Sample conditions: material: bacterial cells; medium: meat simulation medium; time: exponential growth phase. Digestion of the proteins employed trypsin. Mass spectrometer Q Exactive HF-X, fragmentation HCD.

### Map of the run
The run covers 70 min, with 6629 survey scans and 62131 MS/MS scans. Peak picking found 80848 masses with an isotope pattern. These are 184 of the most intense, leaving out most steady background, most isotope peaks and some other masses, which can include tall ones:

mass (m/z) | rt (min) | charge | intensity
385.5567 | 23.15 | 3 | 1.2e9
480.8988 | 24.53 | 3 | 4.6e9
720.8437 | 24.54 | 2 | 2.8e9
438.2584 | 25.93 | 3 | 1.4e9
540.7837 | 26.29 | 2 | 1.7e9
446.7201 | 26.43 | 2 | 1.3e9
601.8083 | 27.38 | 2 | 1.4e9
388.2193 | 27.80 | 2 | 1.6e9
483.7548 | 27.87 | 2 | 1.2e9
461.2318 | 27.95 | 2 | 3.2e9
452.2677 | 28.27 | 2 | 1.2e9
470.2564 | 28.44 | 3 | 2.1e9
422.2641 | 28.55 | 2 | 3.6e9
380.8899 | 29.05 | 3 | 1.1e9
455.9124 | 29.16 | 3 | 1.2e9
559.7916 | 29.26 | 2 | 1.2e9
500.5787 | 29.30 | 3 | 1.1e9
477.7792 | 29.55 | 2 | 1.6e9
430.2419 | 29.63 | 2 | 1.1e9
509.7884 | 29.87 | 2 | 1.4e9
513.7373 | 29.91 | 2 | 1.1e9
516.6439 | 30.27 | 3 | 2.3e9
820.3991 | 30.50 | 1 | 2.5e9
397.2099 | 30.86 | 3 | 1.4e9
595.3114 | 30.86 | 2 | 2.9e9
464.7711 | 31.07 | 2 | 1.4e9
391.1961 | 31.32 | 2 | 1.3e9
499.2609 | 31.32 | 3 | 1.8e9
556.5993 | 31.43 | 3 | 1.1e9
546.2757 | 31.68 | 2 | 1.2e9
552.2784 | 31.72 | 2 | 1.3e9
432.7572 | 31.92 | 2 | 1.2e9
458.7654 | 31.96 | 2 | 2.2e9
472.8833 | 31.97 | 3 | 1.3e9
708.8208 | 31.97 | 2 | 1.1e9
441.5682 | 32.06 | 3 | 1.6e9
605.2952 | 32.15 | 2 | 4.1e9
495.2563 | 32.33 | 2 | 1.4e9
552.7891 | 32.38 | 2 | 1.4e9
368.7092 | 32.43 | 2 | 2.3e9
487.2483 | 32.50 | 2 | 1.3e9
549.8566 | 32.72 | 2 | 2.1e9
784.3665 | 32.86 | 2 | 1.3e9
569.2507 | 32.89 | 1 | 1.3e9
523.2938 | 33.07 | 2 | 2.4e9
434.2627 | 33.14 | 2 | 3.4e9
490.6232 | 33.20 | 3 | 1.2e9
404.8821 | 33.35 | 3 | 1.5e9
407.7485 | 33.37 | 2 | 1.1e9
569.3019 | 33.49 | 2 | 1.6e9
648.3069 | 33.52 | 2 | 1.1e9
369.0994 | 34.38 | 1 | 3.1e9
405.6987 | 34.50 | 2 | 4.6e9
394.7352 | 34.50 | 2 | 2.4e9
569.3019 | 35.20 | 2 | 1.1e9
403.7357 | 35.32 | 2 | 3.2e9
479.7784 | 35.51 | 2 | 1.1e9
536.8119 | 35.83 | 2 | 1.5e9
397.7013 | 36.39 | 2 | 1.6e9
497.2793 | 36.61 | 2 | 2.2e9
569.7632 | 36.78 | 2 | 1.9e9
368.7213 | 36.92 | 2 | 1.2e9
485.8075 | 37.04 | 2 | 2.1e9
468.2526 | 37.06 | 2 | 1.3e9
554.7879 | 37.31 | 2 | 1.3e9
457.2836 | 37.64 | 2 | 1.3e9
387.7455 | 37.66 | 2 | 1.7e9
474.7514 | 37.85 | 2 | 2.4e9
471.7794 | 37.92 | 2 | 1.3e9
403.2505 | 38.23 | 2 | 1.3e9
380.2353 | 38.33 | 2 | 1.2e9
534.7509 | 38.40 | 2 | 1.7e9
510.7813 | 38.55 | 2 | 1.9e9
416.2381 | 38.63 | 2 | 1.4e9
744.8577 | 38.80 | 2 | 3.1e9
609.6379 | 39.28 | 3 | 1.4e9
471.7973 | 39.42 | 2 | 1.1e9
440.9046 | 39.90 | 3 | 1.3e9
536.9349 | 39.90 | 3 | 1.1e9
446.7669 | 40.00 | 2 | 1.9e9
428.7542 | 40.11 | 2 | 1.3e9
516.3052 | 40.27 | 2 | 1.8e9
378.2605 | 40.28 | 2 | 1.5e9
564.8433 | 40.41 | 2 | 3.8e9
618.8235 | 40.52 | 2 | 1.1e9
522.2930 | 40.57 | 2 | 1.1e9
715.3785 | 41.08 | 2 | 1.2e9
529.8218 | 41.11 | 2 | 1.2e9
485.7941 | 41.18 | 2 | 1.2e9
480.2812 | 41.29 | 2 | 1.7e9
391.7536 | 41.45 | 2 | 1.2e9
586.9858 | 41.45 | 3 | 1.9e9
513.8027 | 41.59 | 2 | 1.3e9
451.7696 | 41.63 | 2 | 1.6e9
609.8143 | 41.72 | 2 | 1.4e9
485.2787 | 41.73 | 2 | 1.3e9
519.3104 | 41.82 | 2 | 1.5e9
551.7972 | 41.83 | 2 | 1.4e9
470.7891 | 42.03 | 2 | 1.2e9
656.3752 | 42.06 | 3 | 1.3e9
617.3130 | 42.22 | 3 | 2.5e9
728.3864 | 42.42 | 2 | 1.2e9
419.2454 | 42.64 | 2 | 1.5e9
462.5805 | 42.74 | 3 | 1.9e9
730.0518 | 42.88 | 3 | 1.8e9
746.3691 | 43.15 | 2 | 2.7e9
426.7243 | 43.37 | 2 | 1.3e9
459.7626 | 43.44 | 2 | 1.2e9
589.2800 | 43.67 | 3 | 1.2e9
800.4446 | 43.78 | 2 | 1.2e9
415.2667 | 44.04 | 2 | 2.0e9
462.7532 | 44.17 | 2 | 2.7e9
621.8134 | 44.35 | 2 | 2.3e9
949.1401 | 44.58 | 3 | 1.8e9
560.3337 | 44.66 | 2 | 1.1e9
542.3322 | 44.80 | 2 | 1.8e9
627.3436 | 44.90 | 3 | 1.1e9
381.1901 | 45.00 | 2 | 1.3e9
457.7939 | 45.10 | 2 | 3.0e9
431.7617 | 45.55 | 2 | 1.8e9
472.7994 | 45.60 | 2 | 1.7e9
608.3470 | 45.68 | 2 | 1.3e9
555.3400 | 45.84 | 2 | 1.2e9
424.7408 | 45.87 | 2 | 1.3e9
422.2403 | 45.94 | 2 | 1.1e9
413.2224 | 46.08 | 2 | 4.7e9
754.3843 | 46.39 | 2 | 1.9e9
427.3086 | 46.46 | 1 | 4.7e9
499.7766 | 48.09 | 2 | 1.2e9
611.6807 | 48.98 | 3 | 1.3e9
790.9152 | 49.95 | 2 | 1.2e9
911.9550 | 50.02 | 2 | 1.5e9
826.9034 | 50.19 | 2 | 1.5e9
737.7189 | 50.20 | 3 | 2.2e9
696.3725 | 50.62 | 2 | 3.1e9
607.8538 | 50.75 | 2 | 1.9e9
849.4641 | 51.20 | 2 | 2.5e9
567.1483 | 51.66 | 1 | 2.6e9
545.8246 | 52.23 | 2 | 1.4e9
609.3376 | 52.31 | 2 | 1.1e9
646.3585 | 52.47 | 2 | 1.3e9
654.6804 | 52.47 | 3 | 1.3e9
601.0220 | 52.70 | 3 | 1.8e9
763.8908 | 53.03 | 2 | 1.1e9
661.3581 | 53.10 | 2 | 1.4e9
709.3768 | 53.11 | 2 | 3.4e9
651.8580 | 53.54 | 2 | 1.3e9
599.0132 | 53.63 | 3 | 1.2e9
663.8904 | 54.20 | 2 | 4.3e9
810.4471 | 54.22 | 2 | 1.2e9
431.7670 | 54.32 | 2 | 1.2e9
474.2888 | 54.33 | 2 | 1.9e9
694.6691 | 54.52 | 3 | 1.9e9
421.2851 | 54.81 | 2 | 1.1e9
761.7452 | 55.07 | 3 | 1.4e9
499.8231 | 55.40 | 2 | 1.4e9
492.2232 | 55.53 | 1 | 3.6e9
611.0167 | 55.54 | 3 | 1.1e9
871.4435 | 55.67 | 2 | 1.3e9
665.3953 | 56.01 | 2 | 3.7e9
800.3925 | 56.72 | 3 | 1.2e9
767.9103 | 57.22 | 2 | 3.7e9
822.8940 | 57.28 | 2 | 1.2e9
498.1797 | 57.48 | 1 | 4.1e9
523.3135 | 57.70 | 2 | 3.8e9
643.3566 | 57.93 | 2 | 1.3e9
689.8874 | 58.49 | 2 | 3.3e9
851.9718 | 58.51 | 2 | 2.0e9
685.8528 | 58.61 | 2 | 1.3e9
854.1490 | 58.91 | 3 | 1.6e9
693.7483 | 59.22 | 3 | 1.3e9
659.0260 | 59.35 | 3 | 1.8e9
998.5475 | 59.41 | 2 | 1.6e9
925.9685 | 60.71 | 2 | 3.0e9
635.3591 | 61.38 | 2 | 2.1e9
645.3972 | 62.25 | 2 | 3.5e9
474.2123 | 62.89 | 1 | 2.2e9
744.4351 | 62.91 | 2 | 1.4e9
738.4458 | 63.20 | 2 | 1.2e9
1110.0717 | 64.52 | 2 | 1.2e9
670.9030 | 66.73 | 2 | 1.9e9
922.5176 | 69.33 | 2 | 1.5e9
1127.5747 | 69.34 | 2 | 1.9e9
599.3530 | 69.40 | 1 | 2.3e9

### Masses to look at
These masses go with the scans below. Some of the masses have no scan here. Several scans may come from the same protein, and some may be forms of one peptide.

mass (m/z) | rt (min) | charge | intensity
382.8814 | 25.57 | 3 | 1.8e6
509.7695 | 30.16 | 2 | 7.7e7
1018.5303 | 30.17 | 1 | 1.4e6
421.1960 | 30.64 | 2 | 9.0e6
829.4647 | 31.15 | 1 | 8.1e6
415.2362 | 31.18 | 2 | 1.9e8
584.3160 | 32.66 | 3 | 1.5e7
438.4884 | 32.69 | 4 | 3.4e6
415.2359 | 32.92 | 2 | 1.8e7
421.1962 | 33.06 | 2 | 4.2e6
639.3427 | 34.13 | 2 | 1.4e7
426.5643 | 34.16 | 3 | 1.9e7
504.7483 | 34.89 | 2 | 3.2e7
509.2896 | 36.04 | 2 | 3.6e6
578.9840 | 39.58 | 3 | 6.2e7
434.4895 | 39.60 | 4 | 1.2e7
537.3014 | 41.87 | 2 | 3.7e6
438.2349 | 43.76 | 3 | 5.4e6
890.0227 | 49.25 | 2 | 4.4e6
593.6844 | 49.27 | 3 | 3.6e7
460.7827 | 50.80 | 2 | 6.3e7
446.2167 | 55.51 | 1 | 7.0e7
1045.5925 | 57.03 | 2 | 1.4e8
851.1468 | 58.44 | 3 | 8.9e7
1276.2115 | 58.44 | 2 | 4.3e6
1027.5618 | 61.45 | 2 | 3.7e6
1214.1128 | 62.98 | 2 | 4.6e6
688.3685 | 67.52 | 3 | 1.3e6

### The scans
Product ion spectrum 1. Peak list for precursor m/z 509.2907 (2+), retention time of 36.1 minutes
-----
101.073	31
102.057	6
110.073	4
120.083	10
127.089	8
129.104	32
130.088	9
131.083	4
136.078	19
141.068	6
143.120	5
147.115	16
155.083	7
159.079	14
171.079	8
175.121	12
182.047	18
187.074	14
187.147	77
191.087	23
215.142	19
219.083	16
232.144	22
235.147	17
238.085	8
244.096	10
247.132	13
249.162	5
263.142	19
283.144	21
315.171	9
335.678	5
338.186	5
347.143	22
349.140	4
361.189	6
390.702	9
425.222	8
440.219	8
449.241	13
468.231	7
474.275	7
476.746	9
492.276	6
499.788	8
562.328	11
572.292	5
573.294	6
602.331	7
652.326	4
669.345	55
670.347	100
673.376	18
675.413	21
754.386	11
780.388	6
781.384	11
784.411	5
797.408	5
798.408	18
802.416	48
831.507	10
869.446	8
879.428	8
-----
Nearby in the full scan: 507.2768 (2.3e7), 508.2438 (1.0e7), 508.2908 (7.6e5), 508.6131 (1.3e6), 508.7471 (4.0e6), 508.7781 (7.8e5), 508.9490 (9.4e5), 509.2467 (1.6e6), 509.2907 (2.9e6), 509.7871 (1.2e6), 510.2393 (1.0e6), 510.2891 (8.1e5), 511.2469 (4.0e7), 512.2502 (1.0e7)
First choice: GEGVLISTNK (confidence 0.90)
Fragment matches:
* 147.115 = y1
* 449.241 = y4
* 562.328 = y5
* 675.413 = y6
* 831.507 = y8
* 187.074 = b2
* 244.096 = b3
* 129.104 = y1-H2O
* 130.088 = y1-NH3
* 159.079 = a2
* 102.057 = imm E

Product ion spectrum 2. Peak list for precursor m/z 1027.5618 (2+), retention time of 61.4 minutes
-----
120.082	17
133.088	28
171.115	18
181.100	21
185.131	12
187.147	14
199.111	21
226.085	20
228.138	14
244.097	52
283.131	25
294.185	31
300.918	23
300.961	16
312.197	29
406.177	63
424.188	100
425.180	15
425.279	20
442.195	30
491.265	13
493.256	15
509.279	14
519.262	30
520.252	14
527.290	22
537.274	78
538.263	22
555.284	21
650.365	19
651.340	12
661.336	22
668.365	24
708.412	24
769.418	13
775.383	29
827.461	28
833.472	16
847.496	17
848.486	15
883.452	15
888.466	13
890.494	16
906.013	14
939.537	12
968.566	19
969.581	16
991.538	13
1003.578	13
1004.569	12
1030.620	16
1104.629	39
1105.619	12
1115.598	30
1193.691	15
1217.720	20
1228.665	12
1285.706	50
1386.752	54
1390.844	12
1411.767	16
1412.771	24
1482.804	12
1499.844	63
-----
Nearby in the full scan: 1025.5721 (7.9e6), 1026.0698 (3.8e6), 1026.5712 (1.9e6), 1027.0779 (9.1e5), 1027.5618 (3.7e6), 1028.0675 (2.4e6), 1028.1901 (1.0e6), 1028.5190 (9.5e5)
First choice: ENPTILTGINLINHQITY (confidence 0.99)
Fragment matches:
* 283.131 = y2
* 661.336 = y5
* 775.383 = y6
* 888.466 = y7
* 1115.598 = y9
* 1228.665 = y10
* 1285.706 = y11
* 1386.752 = y12
* 1499.844 = y13
* 906.013 = y16^2
* 244.097 = b2
* 442.195 = b4
* 555.284 = b5
* 668.365 = b6
* 769.418 = b7
* 939.537 = b9
* 1482.804 = y13-NH3
* 848.486 = y15-H2O^2
* 226.085 = b2-H2O
* 424.188 = b4-H2O
* 537.274 = b5-H2O
* 538.263 = b5-NH3
* 650.365 = b6-H2O
* 651.340 = b6-NH3
* 527.290 = a5
* 171.115 = int(GI)
* 181.100 = int(PT-H2O)
* 199.111 = int(PT)
* 228.138 = int(IN)
* 294.185 = int(PTI-H2O)
* 312.197 = int(PTI)
* 425.279 = int(PTIL)
* 493.256 = int(INHQ)

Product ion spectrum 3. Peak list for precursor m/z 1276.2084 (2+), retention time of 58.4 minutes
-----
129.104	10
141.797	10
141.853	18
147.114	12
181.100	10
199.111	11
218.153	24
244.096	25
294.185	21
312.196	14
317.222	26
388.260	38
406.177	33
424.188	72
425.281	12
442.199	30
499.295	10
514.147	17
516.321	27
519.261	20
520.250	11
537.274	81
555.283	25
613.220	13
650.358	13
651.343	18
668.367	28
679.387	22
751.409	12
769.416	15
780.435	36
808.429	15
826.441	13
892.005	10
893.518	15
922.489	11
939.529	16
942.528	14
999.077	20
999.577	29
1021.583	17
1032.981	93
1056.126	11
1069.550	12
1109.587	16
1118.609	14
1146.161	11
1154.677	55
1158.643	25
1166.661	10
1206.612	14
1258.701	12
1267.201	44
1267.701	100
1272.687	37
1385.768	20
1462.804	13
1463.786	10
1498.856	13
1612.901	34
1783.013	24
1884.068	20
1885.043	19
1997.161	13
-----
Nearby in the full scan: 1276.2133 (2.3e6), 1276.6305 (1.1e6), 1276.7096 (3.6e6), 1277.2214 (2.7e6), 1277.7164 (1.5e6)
Compared with scan 2, this peptide measures about 497.29 Da heavier. Recurring here: scan 2's b2, b4, b5, b6, b7 and b9. Moved by the same mass: scan 2's y2 to 780.435 (y7 here), y5 to 1158.643 (y10 here), y6 to 1272.687 (y11 here), y7 to 1385.768 (y12 here), y9 to 1612.901 (y14 here).
First choice: ENPTILTGINLINHQITYQAVAK (confidence 0.90)
Fragment matches:
* 147.114 = y1
* 218.153 = y2
* 317.222 = y3
* 388.260 = y4
* 516.321 = y5
* 679.387 = y6
* 780.435 = y7
* 893.518 = y8
* 1021.583 = y9
* 1158.643 = y10
* 1272.687 = y11
* 1385.768 = y12
* 1498.856 = y13
* 1612.901 = y14
* 1783.013 = y16
* 892.005 = y16^2
* 1884.068 = y17
* 942.528 = y17^2
* 1997.161 = y18
* 999.077 = y18^2
* 1154.677 = y21^2
* 244.096 = b2
* 442.199 = b4
* 555.283 = b5
* 668.367 = b6
* 769.416 = b7
* 826.441 = b8
* 939.529 = b9
* 1166.661 = b11
* 129.104 = y1-H2O
* 499.295 = y5-NH3
* 1146.161 = y21-NH3^2
* 424.188 = b4-H2O
* 537.274 = b5-H2O
* 650.358 = b6-H2O
* 651.343 = b6-NH3
* 751.409 = b7-H2O
* 808.429 = b8-H2O
* 922.489 = b9-NH3
* 1109.587 = b20-NH3^2
* 1267.201 = precursor-H2O^2
* 1267.701 = precursor-NH3^2
* 181.100 = int(PT-H2O)
* 199.111 = int(PT)
* 294.185 = int(PTI-H2O)
* 312.196 = int(PTI)
* 425.281 = int(PTIL)
* 999.577 = y18^2 isotope

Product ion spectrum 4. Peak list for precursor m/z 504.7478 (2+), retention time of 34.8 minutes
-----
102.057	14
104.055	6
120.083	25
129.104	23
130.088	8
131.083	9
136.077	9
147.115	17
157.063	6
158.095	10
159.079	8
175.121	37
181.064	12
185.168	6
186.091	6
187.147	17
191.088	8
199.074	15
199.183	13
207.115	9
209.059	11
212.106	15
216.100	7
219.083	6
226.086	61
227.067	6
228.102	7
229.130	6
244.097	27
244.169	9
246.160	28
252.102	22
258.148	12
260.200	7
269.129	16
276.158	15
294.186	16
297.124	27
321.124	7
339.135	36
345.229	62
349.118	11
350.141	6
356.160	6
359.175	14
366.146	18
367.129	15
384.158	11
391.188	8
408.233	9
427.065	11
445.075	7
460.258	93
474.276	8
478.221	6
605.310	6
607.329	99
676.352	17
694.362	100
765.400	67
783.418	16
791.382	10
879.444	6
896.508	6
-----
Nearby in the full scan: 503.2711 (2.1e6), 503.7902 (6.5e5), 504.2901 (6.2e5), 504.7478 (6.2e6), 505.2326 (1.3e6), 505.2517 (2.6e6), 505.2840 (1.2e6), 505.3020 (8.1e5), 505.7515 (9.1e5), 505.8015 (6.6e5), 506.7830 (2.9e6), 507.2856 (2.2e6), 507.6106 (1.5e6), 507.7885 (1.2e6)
First choice: ENASFDVAR (confidence 0.99)
Fragment matches:
* 175.121 = y1
* 246.160 = y2
* 345.229 = y3
* 460.258 = y4
* 607.329 = y5
* 694.362 = y6
* 765.400 = y7
* 879.444 = y8
* 244.097 = b2
* 158.095 = y1-NH3
* 229.130 = y2-NH3
* 676.352 = y6-H2O
* 226.086 = b2-H2O
* 227.067 = b2-NH3
* 297.124 = b3-H2O
* 384.158 = b4-H2O
* 102.057 = a1
* 216.100 = a2
* 131.083 = int(AS-CO)
* 159.079 = int(AS)
* 186.091 = int(NA)
* 350.141 = int(SFD)
* 120.083 = imm F

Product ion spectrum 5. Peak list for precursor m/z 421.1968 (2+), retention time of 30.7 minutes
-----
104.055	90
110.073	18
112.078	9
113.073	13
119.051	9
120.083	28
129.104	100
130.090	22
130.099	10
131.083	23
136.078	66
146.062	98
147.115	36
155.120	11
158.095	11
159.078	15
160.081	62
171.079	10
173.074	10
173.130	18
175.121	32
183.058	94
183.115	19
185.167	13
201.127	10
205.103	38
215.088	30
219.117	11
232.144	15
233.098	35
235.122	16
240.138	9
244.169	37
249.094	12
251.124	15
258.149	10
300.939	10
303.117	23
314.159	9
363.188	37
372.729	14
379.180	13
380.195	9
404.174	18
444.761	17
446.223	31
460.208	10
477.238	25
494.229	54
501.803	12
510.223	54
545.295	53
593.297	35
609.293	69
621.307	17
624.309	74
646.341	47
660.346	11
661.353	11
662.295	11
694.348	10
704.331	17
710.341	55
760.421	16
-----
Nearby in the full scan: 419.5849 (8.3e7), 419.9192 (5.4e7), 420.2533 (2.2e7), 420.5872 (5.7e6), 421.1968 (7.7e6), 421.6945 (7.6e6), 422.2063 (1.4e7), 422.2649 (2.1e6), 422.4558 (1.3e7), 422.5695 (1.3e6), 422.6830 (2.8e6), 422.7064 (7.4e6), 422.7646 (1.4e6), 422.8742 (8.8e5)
First choice: MTVMM[+15.9949]GR (confidence 0.60); MTVM[+15.9949]MGR (confidence 0.40)
Fragment matches (first sequence):
* 175.121 = y1
* 232.144 = y2
* 379.180 = y3
* 510.223 = y4
* 609.293 = y5
* 710.341 = y6
* 233.098 = b2
* 158.095 = y1-NH3
* 446.223 = y4-CH4SO
* 545.295 = y5-CH4SO
* 646.341 = y6-CH4SO
* 215.088 = b2-H2O
* 314.159 = b3-H2O
* 205.103 = a2
* 104.055 = imm M

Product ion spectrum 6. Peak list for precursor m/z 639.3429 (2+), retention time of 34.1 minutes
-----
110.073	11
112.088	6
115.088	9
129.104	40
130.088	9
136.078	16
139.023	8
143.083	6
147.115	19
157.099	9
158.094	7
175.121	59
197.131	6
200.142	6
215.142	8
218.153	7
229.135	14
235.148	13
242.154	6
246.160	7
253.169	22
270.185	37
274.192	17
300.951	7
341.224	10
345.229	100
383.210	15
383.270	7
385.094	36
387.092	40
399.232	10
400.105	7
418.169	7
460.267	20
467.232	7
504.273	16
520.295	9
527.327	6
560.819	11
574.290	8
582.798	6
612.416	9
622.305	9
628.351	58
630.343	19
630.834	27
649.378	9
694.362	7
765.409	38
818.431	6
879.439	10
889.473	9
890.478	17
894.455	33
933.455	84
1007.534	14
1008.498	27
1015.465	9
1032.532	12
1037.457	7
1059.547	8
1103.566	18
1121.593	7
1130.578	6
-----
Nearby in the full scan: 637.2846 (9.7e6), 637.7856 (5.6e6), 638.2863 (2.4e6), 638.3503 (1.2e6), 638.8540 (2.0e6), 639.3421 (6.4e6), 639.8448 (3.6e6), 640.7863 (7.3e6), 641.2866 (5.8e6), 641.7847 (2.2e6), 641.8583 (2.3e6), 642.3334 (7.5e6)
Relative to scan 4, this peptide measures about 269.19 Da heavier. The peaks in common include that scan's y1, y2, y3, y6 and y8.
First choice: IRENASFDVAR (confidence 0.99)
Fragment matches:
* 175.121 = y1
* 246.160 = y2
* 345.229 = y3
* 694.362 = y6
* 879.439 = y8
* 1008.498 = y9
* 582.798 = y10^2
* 818.431 = b7
* 933.455 = b8
* 467.232 = b8^2
* 1032.532 = b9
* 1103.566 = b10
* 158.094 = y1-NH3
* 229.135 = y2-NH3
* 574.290 = y10-NH3^2
* 253.169 = b2-NH3
* 630.343 = precursor-H2O^2
* 630.834 = precursor-NH3^2
* 112.088 = imm R-NH3

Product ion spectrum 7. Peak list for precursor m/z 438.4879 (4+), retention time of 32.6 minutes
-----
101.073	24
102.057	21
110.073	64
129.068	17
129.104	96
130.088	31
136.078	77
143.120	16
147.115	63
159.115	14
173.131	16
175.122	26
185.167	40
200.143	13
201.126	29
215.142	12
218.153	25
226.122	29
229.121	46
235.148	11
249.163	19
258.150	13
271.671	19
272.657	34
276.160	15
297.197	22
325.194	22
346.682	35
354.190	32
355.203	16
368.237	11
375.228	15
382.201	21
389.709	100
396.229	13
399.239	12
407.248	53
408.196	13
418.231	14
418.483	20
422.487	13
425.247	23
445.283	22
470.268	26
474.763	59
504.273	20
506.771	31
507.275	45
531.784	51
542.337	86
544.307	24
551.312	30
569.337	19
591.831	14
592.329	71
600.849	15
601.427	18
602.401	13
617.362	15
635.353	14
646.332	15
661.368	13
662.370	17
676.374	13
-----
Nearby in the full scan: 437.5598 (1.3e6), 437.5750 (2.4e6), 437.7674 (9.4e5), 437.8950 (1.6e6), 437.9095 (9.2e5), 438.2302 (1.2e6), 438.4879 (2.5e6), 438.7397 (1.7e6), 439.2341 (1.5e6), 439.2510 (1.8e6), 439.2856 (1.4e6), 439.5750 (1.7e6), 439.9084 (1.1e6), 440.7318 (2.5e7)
First choice: HGVIHYAVANM[+15.9949]PGAVAK (confidence 0.99)
Fragment matches:
* 147.115 = y1
* 218.153 = y2
* 159.115 = y3^2
* 445.283 = y5
* 542.337 = y6
* 271.671 = y6^2
* 407.248 = b4
* 544.307 = b5
* 272.657 = b5^2
* 354.190 = b6^2
* 389.709 = b7^2
* 474.763 = b9^2
* 531.784 = b10^2
* 129.104 = y1-H2O
* 130.088 = y1-NH3
* 200.143 = y2-H2O
* 201.126 = y2-NH3
* 422.487 = precursor-CH4SO^4
* 101.073 = int(GA-CO)
* 129.068 = int(GA)
* 226.122 = int(PGA)
* 396.229 = int(PGAVA)
* 110.073 = imm H
* 136.078 = imm Y

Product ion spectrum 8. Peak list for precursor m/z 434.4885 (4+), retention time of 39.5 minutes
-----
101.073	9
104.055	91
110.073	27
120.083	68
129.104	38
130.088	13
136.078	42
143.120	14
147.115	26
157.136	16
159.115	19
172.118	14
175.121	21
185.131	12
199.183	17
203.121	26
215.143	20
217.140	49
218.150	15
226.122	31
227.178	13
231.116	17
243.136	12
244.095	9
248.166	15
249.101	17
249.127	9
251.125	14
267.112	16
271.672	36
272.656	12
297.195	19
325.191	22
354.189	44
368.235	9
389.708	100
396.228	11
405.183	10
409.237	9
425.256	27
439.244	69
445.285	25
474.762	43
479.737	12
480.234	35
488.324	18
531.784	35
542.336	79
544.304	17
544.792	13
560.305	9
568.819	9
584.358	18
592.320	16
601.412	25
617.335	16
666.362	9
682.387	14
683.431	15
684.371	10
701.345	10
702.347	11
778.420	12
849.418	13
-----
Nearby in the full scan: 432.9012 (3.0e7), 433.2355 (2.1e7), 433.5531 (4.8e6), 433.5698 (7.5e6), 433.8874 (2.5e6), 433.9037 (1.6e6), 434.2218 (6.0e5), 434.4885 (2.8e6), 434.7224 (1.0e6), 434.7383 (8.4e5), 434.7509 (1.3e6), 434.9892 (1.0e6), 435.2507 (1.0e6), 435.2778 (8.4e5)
Against scan 7, this peptide measures about 16.00 Da lighter. The peaks in common include scan 7's b9^2, b10^2, y1, y2, y3^2, y5, y6 and y6^2.
First choice: HGVIHYAVANMPGAVAK (confidence 0.99)
Fragment matches:
* 147.115 = y1
* 218.150 = y2
* 159.115 = y3^2
* 445.285 = y5
* 542.336 = y6
* 271.672 = y6^2
* 544.304 = b5
* 272.656 = b5^2
* 354.189 = b6^2
* 389.708 = b7^2
* 439.244 = b8^2
* 474.762 = b9^2
* 531.784 = b10^2
* 129.104 = y1-H2O
* 130.088 = y1-NH3
* 701.345 = b14-NH3^2
* 226.122 = int(PGA)
* 325.191 = int(PGAV)
* 396.228 = int(PGAVA)
* 104.055 = imm M
* 110.073 = imm H
* 136.078 = imm Y

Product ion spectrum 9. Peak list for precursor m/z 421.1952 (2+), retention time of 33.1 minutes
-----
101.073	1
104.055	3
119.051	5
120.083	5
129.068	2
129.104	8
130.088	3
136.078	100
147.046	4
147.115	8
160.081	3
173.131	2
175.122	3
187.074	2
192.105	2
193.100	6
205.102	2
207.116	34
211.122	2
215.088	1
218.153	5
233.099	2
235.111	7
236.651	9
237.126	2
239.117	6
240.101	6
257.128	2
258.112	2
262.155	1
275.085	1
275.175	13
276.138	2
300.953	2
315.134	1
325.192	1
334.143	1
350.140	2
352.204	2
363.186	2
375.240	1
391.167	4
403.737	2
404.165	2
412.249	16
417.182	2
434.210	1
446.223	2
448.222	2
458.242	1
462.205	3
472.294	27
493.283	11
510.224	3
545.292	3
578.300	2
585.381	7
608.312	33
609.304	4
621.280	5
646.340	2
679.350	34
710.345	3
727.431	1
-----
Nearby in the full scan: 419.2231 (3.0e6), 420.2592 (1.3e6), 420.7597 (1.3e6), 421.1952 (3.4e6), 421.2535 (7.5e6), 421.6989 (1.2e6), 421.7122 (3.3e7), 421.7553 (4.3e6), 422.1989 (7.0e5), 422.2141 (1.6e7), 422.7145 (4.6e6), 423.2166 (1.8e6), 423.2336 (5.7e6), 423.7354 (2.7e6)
First choice: MTVM[+15.9949]MGR (confidence 0.85)
Fragment matches:
* 175.122 = y1
* 363.186 = y3
* 510.224 = y4
* 710.345 = y6
* 233.099 = b2
* 446.223 = y4-CH4SO
* 545.292 = y5-CH4SO
* 646.340 = y6-CH4SO
* 215.088 = b2-H2O
* 205.102 = a2
* 104.055 = imm M
Probably mixed in: YADAFGAK [z=2] - y1 147.115, y2 218.153, b2 235.111, y3 275.175, b3 350.140, y5 493.283, y6 608.312, y7 679.350

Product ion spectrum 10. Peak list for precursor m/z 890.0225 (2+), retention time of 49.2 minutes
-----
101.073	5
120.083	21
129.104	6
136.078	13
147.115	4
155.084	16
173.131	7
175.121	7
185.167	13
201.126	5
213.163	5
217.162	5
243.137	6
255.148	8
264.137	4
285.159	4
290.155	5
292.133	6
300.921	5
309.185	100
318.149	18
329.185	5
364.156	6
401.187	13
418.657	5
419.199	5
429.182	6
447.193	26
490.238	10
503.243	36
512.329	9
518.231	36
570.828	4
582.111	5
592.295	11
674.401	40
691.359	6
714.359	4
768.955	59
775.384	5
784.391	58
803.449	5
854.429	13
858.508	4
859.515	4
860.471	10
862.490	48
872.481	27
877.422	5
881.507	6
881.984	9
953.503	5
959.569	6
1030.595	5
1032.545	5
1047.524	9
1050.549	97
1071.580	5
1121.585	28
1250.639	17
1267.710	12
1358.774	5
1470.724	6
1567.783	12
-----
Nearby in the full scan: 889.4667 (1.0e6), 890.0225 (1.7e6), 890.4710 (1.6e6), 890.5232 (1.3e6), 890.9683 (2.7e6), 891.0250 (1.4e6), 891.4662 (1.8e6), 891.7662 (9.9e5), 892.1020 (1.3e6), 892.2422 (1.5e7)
First choice: LEIRPQEISTQVLPR (confidence 0.60)
Fragment matches:
* 175.121 = y1
* 1267.710 = y11
* 768.955 = y13^2
* 243.137 = b2
* 512.329 = b4
* 255.148 = y2-NH3
* 881.507 = precursor-NH3^2
* 101.073 = imm Q

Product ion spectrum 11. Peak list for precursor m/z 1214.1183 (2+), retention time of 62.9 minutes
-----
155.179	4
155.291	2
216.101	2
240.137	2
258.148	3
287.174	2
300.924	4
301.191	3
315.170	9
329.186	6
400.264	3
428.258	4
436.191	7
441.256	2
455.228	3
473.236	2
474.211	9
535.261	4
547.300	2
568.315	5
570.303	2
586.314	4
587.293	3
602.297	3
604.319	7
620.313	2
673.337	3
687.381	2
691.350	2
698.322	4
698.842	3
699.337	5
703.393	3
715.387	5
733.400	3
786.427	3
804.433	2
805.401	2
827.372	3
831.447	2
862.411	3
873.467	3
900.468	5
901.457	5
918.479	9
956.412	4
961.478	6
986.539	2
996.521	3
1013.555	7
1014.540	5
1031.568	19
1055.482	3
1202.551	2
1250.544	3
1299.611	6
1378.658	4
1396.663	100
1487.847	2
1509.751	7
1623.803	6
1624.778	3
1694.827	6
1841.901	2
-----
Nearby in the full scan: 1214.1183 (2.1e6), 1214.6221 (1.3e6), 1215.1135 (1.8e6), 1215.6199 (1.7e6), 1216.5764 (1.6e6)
First choice: ISGAVGTFANIPPFVEEYVC[+57.0215]EK (confidence 0.99)
Fragment matches:
* 436.191 = y3
* 535.261 = y4
* 698.322 = y5
* 827.372 = y6
* 956.412 = y7
* 1055.482 = y8
* 1202.551 = y9
* 1299.611 = y10
* 1396.663 = y11
* 698.842 = y11^2
* 1509.751 = y12
* 1623.803 = y13
* 1694.827 = y14
* 1841.901 = y15
* 258.148 = b3
* 329.186 = b4
* 428.258 = b5
* 733.400 = b8
* 804.433 = b9
* 918.479 = b10
* 1031.568 = b11
* 1378.658 = y11-H2O
* 240.137 = b3-H2O
* 568.315 = b7-H2O
* 715.387 = b8-H2O
* 786.427 = b9-H2O
* 900.468 = b10-H2O
* 901.457 = b10-NH3
* 1013.555 = b11-H2O
* 1014.540 = b11-NH3
* 301.191 = a4
* 400.264 = a5
* 216.101 = int(SGA)
* 315.170 = int(SGAV)
* 441.256 = int(PPFV)
* 570.303 = int(PPFVE)

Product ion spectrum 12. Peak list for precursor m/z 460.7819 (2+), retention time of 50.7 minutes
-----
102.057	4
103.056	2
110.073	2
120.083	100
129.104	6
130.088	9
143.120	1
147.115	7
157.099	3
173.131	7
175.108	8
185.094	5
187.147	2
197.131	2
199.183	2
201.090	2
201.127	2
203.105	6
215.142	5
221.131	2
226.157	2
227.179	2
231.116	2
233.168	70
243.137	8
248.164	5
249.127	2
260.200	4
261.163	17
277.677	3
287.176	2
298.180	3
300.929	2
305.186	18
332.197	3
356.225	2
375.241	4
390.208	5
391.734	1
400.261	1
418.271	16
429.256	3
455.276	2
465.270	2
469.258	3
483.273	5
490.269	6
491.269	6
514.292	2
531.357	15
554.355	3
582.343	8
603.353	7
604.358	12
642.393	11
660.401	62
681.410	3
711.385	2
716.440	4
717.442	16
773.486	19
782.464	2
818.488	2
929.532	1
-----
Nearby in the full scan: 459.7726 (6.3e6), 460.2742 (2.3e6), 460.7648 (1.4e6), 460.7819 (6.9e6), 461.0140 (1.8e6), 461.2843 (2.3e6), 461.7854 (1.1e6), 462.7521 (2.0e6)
First choice: FLEIIGTK (confidence 0.99)
Fragment matches:
* 147.115 = y1
* 248.164 = y2
* 305.186 = y3
* 418.271 = y4
* 531.357 = y5
* 660.401 = y6
* 773.486 = y7
* 261.163 = b2
* 390.208 = b3
* 129.104 = y1-H2O
* 130.088 = y1-NH3
* 287.176 = y3-H2O
* 400.261 = y4-H2O
* 201.127 = y4-NH3^2
* 642.393 = y6-H2O
* 233.168 = a2
* 199.183 = int(II-CO)
* 215.142 = int(LE-CO)
* 227.179 = int(II)
* 243.137 = int(LE)
* 356.225 = int(LEI)
* 102.057 = imm E
* 120.083 = imm F
Probably mixed in: TGRPAVETVFTVLHAGGK [z=4] - y4 332.197, y5 469.258, b5 483.273, b6 582.343, y7 681.410, b7 711.385, y8 782.464, y9 929.532

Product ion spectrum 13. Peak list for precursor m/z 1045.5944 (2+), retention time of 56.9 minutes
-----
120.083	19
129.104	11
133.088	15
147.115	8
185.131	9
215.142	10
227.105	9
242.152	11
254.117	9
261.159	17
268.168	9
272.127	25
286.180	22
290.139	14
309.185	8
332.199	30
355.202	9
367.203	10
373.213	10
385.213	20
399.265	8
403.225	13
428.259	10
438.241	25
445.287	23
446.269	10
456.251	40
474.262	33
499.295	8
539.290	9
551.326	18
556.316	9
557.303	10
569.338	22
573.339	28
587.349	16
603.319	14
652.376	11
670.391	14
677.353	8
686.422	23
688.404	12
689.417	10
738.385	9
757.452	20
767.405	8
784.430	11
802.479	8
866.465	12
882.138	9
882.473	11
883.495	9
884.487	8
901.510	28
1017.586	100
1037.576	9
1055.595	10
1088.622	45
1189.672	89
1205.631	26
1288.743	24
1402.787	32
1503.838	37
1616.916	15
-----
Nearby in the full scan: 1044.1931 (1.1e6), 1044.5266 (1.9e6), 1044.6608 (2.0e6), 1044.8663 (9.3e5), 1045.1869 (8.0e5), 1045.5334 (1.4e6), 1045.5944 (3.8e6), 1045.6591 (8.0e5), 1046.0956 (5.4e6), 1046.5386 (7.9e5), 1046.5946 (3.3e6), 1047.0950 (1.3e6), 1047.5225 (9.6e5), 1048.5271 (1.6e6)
First choice: TSTLALTNVTAPYALQIANK (confidence 0.99)
Fragment matches:
* 147.115 = y1
* 261.159 = y2
* 332.199 = y3
* 445.287 = y4
* 573.339 = y5
* 686.422 = y6
* 1017.586 = y9
* 1088.622 = y10
* 1189.672 = y11
* 1288.743 = y12
* 1402.787 = y13
* 1503.838 = y14
* 1616.916 = y15
* 290.139 = b3
* 403.225 = b4
* 474.262 = b5
* 587.349 = b6
* 901.510 = b9
* 129.104 = y1-H2O
* 428.259 = y4-NH3
* 556.316 = y5-NH3
* 272.127 = b3-H2O
* 385.213 = b4-H2O
* 456.251 = b5-H2O
* 569.338 = b6-H2O
* 670.391 = b7-H2O
* 784.430 = b8-H2O
* 883.495 = b9-H2O
* 884.487 = b9-NH3
* 1055.595 = b11-H2O
* 446.269 = a5
* 185.131 = int(LA)
* 215.142 = int(TL)
* 242.152 = int(LQ)
* 268.168 = int(TLA-H2O)
* 286.180 = int(TLA)
* 373.213 = int(STLA)
* 399.265 = int(TLAL)

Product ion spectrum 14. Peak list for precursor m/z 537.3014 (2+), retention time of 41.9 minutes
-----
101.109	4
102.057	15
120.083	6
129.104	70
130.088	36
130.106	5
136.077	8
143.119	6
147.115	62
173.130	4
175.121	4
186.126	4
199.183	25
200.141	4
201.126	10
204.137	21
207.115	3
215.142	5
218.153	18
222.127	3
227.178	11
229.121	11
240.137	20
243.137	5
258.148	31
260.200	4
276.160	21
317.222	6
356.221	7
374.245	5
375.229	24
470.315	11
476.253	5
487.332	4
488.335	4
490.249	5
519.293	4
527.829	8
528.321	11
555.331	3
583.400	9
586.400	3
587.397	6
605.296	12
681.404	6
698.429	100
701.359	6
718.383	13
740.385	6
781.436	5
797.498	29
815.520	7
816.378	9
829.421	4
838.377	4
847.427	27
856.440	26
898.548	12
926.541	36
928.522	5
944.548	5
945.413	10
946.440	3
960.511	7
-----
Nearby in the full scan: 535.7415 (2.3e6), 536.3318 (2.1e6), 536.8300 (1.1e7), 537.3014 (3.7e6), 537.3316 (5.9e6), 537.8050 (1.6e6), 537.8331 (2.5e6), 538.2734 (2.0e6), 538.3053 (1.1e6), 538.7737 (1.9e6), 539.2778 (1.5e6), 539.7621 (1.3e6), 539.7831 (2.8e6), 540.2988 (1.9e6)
First choice: ILEIEAETR (confidence 0.90)
Fragment matches:
* 175.121 = y1
* 476.253 = y4
* 605.296 = y5
* 718.383 = y6
* 847.427 = y7
* 960.511 = y8
* 227.178 = b2
* 356.221 = b3
* 701.359 = y6-NH3
* 829.421 = y7-H2O
* 199.183 = a2
* 102.057 = imm E
Probably mixed in: RLSIIDVEK [z=2] - y1 147.115, y2 276.160, y3 375.229, b4 470.315, b5 583.400, b6 698.429, b7 797.498, b8 926.541

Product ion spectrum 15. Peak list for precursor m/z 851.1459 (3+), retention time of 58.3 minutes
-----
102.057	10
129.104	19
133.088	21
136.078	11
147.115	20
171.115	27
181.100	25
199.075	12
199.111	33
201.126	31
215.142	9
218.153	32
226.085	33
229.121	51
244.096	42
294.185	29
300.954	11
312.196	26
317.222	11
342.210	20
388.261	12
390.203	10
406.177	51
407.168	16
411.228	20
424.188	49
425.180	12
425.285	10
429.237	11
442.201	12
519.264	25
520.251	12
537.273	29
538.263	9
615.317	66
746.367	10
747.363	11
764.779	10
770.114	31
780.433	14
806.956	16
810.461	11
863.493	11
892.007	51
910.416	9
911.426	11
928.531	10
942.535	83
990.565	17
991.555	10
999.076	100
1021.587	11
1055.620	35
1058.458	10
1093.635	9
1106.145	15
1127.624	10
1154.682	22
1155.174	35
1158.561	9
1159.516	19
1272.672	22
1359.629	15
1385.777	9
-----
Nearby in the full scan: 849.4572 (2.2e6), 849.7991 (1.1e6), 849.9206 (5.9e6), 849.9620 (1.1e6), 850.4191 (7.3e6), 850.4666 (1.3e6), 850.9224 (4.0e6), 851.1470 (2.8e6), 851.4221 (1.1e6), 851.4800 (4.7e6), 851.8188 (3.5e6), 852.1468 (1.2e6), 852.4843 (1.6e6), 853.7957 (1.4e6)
The same neutral mass as scan 3, at another charge and at about the same time. Shared peaks include scan 3's y4, y7, y9, y12, y16^2, y17^2, y18^2 and y21^2.
First choice: ENPTILTGINLINHQITYQAVAK (confidence 0.99)
Fragment matches:
* 147.115 = y1
* 218.153 = y2
* 317.222 = y3
* 388.261 = y4
* 780.433 = y7
* 1021.587 = y9
* 1385.777 = y12
* 806.956 = y14^2
* 863.493 = y15^2
* 892.007 = y16^2
* 942.535 = y17^2
* 999.076 = y18^2
* 1055.620 = y19^2
* 1106.145 = y20^2
* 1154.682 = y21^2
* 770.114 = y21^3
* 244.096 = b2
* 442.201 = b4
* 129.104 = y1-H2O
* 201.126 = y2-NH3
* 990.565 = y18-NH3^2
* 226.085 = b2-H2O
* 424.188 = b4-H2O
* 537.273 = b5-H2O
* 538.263 = b5-NH3
* 102.057 = a1
* 171.115 = int(GI)
* 181.100 = int(PT-H2O)
* 199.111 = int(PT)
* 215.142 = int(TI)
* 294.185 = int(PTI-H2O)
* 312.196 = int(PTI)
* 136.078 = imm Y
* 1155.174 = y21^2 isotope

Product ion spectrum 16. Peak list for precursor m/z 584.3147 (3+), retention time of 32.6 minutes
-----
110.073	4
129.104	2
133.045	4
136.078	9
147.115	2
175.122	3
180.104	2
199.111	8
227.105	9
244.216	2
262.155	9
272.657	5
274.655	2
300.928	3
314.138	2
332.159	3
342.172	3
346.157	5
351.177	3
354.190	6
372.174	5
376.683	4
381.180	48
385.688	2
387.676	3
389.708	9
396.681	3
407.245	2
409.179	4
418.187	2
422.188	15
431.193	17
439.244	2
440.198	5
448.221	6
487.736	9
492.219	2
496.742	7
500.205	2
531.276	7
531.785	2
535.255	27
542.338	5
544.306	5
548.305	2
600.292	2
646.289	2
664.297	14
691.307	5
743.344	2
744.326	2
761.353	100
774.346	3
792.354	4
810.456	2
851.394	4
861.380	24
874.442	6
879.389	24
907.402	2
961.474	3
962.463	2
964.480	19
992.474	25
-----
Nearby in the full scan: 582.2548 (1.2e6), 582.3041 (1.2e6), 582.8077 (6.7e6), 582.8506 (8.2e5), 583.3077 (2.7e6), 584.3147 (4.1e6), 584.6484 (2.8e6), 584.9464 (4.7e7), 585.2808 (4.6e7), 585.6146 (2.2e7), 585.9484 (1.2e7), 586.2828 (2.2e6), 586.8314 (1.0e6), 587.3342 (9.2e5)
Same neutral mass as scan 7, in a different charge state and at about the same time. Recurring here: scan 7's b4, b5, b5^2, b6^2, b7^2, b10^2, y1 and y6.
First choice: HGVIHYAVANM[+15.9949]PGAVAK (confidence 0.90)
Fragment matches:
* 147.115 = y1
* 542.338 = y6
* 407.245 = b4
* 544.306 = b5
* 272.657 = b5^2
* 354.190 = b6^2
* 389.708 = b7^2
* 439.244 = b8^2
* 531.785 = b10^2
* 129.104 = y1-H2O
* 810.456 = y9-CH4SO
* 110.073 = imm H
* 136.078 = imm Y
Probably mixed in: RPGGYC[+57.0215]TSLPESGESR [z=3] - y1 175.122, y2 262.155, y4 448.221, b5 531.276, y5 535.255, y6 664.297, b6 691.307, y7 761.353, b7 792.354, y8 874.442, b8 879.389, y9 961.474, b9 992.474

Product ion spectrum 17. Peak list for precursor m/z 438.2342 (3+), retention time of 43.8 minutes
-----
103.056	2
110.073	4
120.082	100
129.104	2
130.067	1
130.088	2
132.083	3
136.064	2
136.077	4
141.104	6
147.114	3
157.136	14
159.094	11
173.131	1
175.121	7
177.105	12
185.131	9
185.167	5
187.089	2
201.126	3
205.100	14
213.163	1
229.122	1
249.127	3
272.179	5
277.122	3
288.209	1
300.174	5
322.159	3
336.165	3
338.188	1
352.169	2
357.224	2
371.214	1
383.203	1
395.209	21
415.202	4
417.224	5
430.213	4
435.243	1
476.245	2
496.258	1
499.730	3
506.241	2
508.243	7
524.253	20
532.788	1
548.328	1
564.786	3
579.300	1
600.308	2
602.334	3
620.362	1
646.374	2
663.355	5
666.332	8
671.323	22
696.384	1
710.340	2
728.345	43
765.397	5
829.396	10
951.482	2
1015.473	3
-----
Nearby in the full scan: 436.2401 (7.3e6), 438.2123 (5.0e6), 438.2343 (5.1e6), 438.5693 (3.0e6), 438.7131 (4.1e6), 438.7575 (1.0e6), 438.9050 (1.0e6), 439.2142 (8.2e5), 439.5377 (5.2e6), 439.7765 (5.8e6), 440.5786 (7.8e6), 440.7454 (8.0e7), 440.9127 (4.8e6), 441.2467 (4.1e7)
First choice: LALWYSEM[+15.9949]KR (confidence 0.99)
Fragment matches:
* 175.121 = y1
* 579.300 = y4
* 666.332 = y5
* 829.396 = y6
* 415.202 = y6^2
* 1015.473 = y7
* 508.243 = y7^2
* 564.786 = y8^2
* 600.308 = y9^2
* 185.131 = b2
* 602.334 = y5-CH4SO
* 765.397 = y6-CH4SO
* 383.203 = y6-CH4SO^2
* 951.482 = y7-CH4SO
* 476.245 = y7-CH4SO^2
* 499.730 = y7-NH3^2
* 532.788 = y8-CH4SO^2
* 157.136 = a2
* 136.077 = imm Y
* 159.094 = imm W
Probably mixed in: FGFEGYR [z=2] - b2 205.100, y2 338.188, b3 352.169, y3 395.209, y4 524.253, y5 671.323, y6 728.345

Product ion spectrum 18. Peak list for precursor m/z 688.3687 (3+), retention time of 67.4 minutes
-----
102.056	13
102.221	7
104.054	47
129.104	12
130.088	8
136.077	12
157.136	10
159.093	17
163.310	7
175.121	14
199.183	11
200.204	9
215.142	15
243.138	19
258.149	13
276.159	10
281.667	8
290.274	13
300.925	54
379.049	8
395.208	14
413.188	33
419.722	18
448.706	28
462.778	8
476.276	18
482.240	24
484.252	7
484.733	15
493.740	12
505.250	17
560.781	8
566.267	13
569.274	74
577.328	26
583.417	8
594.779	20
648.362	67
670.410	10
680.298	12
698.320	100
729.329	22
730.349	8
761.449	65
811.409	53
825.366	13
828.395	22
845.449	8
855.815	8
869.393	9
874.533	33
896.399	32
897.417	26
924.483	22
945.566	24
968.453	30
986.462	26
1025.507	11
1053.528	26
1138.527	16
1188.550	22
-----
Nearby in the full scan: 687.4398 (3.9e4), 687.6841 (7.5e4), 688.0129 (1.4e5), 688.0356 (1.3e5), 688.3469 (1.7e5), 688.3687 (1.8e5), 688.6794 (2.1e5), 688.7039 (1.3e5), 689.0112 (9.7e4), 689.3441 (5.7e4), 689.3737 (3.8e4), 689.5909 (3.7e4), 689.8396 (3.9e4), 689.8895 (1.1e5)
First choice: DLHAEYVSAMALIATSIEK at M+1 (confidence 0.99)
Fragment matches:
* 276.159 = y2
* 476.276 = y4
* 577.328 = y5
* 648.362 = y6
* 761.449 = y7
* 874.533 = y8
* 945.566 = y9
* 566.267 = b5
* 729.329 = b6
* 828.395 = b7
* 986.462 = b9
* 493.740 = b9^2
* 1188.550 = b11
* 594.779 = b11^2
* 129.104 = y1-H2O
* 130.088 = y1-NH3
* 258.149 = y2-H2O
* 897.417 = b8-H2O
* 968.453 = b9-H2O
* 484.733 = b9-H2O^2
* 215.142 = int(IE-CO)
* 243.138 = int(IE)
* 102.056 = imm E
* 104.054 = imm M
* 136.077 = imm Y

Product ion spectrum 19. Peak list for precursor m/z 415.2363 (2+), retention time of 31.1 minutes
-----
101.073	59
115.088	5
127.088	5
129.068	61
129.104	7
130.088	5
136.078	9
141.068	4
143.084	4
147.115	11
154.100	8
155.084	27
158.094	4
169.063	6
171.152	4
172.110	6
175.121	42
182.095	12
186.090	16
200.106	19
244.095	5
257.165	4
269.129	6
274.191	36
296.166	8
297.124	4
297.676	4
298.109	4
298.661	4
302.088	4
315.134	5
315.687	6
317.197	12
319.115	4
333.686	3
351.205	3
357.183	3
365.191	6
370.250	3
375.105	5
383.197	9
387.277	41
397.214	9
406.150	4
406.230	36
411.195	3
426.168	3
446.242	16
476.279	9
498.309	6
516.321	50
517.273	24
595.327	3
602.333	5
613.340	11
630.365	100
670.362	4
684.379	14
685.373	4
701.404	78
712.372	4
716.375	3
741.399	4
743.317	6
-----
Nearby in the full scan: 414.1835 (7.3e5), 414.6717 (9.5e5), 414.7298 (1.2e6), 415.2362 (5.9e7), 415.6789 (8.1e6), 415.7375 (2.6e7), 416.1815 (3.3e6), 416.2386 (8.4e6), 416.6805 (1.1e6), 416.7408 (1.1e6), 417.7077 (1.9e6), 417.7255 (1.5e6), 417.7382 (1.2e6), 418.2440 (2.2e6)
First choice: QANDILR (confidence 0.85)
Fragment matches:
* 175.121 = y1
* 516.321 = y4
* 630.365 = y5
* 315.687 = y5^2
* 701.404 = y6
* 351.205 = y6^2
* 200.106 = b2
* 158.094 = y1-NH3
* 498.309 = y4-H2O
* 613.340 = y5-NH3
* 684.379 = y6-NH3
* 182.095 = b2-H2O
* 297.124 = b3-NH3
* 101.073 = a1
* 172.110 = a2
* 406.230 = precursor-H2O^2
* 186.090 = int(AN)

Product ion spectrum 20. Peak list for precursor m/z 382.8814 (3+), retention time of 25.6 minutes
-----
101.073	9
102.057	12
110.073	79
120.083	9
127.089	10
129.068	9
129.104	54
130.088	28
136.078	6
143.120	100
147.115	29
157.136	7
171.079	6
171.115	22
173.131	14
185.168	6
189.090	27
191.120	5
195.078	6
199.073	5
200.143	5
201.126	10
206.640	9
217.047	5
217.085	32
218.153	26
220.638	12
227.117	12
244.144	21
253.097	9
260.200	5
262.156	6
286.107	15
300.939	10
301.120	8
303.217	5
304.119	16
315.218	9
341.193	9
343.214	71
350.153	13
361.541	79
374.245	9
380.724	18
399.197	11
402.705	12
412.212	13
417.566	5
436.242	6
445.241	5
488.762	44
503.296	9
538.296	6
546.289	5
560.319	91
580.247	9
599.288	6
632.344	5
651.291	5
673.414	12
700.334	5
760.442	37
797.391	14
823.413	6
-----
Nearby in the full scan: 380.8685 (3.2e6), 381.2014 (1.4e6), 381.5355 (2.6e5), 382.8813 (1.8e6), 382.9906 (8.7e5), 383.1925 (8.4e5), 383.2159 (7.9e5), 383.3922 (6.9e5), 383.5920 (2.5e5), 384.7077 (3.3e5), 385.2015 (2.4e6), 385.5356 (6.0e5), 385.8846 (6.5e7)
First choice: AVSESLGAERK (confidence 0.99)
Fragment matches:
* 147.115 = y1
* 303.217 = y2
* 503.296 = y4
* 560.319 = y5
* 673.414 = y6
* 760.442 = y7
* 380.724 = y7^2
* 445.241 = y8^2
* 488.762 = y9^2
* 538.296 = y10^2
* 171.115 = b2
* 129.104 = y1-H2O
* 130.088 = y1-NH3
* 436.242 = y8-H2O^2
* 143.120 = a2
* 286.107 = int(SES-H2O)
* 304.119 = int(SES)
* 102.057 = imm E

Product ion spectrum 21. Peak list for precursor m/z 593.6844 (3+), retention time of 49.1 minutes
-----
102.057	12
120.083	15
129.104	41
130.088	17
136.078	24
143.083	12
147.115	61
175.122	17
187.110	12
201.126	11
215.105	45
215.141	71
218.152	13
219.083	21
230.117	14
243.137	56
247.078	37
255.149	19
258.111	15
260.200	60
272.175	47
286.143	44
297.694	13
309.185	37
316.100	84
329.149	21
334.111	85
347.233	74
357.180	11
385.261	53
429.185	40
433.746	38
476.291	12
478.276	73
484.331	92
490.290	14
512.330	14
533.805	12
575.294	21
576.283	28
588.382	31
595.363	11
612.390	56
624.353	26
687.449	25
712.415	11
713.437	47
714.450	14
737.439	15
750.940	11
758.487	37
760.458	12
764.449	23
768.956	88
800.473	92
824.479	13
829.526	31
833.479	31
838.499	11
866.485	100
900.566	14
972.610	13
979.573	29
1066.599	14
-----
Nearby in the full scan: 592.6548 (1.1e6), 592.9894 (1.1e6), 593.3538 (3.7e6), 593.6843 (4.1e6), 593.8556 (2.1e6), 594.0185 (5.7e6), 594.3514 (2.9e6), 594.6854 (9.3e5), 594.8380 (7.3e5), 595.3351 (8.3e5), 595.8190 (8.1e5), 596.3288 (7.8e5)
First choice: LEIRPQEISTQVLPR (confidence 0.99)
Fragment matches:
* 175.122 = y1
* 272.175 = y2
* 385.261 = y3
* 484.331 = y4
* 612.390 = y5
* 713.437 = y6
* 800.473 = y7
* 712.415 = y12^2
* 768.956 = y13^2
* 833.479 = y14^2
* 243.137 = b2
* 512.330 = b4
* 737.439 = b6
* 866.485 = b7
* 433.746 = b7^2
* 979.573 = b8
* 490.290 = b8^2
* 1066.599 = b9
* 533.805 = b9^2
* 255.149 = y2-NH3
* 595.363 = y5-NH3
* 824.479 = y14-H2O^2
* 215.141 = a2
* 201.126 = int(IS)
* 230.117 = int(TQ)
* 258.111 = int(QE)
* 102.057 = imm E
Probably mixed in: VDAAAAVGTLVAK [z=2] - y1 147.115, b2 215.105, y2 218.152, b3 286.143, b4 357.180, y6 588.382, y7 687.449, y8 758.487, y9 829.526, y10 900.566

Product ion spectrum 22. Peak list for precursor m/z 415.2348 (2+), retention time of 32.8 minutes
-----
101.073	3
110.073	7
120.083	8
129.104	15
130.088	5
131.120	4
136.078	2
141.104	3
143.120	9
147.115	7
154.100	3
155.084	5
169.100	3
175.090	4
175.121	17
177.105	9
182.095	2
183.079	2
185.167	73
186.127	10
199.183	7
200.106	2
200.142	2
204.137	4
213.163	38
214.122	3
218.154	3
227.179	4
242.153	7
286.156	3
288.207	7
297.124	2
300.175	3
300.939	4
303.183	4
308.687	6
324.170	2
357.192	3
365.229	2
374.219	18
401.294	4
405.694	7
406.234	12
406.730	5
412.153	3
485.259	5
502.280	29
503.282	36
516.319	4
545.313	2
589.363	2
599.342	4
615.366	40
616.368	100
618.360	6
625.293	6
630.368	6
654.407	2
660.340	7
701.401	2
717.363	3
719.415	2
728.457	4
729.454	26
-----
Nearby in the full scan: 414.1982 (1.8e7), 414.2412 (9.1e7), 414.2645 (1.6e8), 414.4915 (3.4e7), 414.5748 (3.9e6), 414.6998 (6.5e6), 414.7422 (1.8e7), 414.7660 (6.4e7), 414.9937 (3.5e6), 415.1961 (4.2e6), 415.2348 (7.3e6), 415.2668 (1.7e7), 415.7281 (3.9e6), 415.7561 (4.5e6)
The same precursor as scan 19, but 2 min later. The peaks in common include scan 19's b2, y1, y4, y5 and y6.
First choice: QANDILR (confidence 0.90)
Fragment matches:
* 175.121 = y1
* 288.207 = y2
* 401.294 = y3
* 516.319 = y4
* 630.368 = y5
* 701.401 = y6
* 200.106 = b2
* 182.095 = b2-H2O
* 183.079 = b2-NH3
* 297.124 = b3-NH3
* 412.153 = b4-NH3
* 101.073 = a1
* 286.156 = a3
* 406.234 = precursor-H2O^2

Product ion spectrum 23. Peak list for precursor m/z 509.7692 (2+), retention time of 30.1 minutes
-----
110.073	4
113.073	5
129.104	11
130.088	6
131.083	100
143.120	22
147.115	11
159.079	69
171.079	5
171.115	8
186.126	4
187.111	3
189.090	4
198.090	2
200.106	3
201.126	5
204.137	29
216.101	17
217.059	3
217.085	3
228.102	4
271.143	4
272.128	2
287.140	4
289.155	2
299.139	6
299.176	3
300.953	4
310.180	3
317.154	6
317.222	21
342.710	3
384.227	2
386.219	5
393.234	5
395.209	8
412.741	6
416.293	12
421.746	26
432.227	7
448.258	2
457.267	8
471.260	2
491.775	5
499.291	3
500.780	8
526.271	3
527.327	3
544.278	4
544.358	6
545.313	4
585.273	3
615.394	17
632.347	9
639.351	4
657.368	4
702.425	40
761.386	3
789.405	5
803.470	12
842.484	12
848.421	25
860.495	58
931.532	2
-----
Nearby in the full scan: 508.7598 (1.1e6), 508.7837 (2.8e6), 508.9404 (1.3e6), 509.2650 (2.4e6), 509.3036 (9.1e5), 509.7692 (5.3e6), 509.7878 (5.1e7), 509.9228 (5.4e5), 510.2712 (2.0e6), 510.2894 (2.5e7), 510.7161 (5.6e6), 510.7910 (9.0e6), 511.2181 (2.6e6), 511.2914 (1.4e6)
Compared with scan 20, the neutral mass is about 128.10 Da lighter. Recurring here: scan 20's b2. Moved by the same mass: that scan's y5 to 432.227 (y4 here), y6 to 545.313 (y5 here), y7 to 632.347 (y6 here).
First choice: AVSESLGAER (confidence 0.90)
Fragment matches:
* 432.227 = y4
* 545.313 = y5
* 632.347 = y6
* 761.386 = y7
* 848.421 = y8
* 171.115 = b2
* 287.140 = y2-NH3
* 143.120 = a2
Probably mixed in: SAGTSAQVLGK [z=2] - y1 147.115, b2 159.079, y2 204.137, b3 216.101, y3 317.222, y4 416.293, y6 615.394, y7 702.425, y8 803.470, y9 860.495, y10 931.532

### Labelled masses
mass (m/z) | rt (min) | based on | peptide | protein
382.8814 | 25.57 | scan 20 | AVSESLGAERK | purB
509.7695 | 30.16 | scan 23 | AVSESLGAER | purB
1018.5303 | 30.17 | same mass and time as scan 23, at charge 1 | AVSESLGAER | purB
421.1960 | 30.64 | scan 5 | MTVMM[+15.9949]GR (site uncertain) | purB
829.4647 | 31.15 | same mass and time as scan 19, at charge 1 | QANDILR | purB
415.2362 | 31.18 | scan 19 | QANDILR | purB
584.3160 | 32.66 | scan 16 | HGVIHYAVANM[+15.9949]PGAVAK | ald
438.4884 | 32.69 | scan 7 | HGVIHYAVANM[+15.9949]PGAVAK | ald
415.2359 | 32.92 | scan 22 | QANDILR | purB
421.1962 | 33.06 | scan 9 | MTVM[+15.9949]MGR | purB
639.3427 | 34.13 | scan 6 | IRENASFDVAR | purB
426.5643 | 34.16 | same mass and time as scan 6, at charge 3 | IRENASFDVAR | purB
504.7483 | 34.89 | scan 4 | ENASFDVAR | purB
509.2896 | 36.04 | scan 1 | GEGVLISTNK | DUF308 domain-containing protein (A0AAW9K587)
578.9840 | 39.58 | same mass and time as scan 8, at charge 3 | HGVIHYAVANMPGAVAK | ald
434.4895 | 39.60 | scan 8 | HGVIHYAVANMPGAVAK | ald
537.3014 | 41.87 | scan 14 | ILEIEAETR | purB
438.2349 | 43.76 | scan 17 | LALWYSEM[+15.9949]KR | purB
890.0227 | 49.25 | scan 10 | LEIRPQEISTQVLPR (uncertain) | purB, if the peptide is right
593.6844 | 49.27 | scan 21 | LEIRPQEISTQVLPR | purB
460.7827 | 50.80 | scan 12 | FLEIIGTK | purB
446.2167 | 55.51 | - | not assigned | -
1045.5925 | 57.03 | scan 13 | TSTLALTNVTAPYALQIANK | ald
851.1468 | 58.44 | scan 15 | ENPTILTGINLINHQITYQAVAK | ald
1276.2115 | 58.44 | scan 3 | ENPTILTGINLINHQITYQAVAK | ald
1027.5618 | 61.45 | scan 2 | ENPTILTGINLINHQITY | ald
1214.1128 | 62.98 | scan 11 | ISGAVGTFANIPPFVEEYVC[+57.0215]EK | purB
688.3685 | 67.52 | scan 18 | DLHAEYVSAMALIATSIEK at M+1 | purB

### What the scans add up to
- Scans 2, 3, 7, 8, 13, 15 and 16: 4 peptides of Alanine dehydrogenase (ald, A0AAW9JKQ8). These scans cover residues 291-327 and 335-357 of its 370 residues.
- Scans 4, 5, 6, 9, 11, 12, 14, 17, 18, 19, 20, 21, 22 and 23: 12 peptides of Adenylosuccinate lyase (purB, A0AAW9K0A9). These scans cover residues 48-67, 76-86, 108-114, 120-127, 133-139, 154-163 and 180-235 of its 432 residues. Scan 10 may belong here too.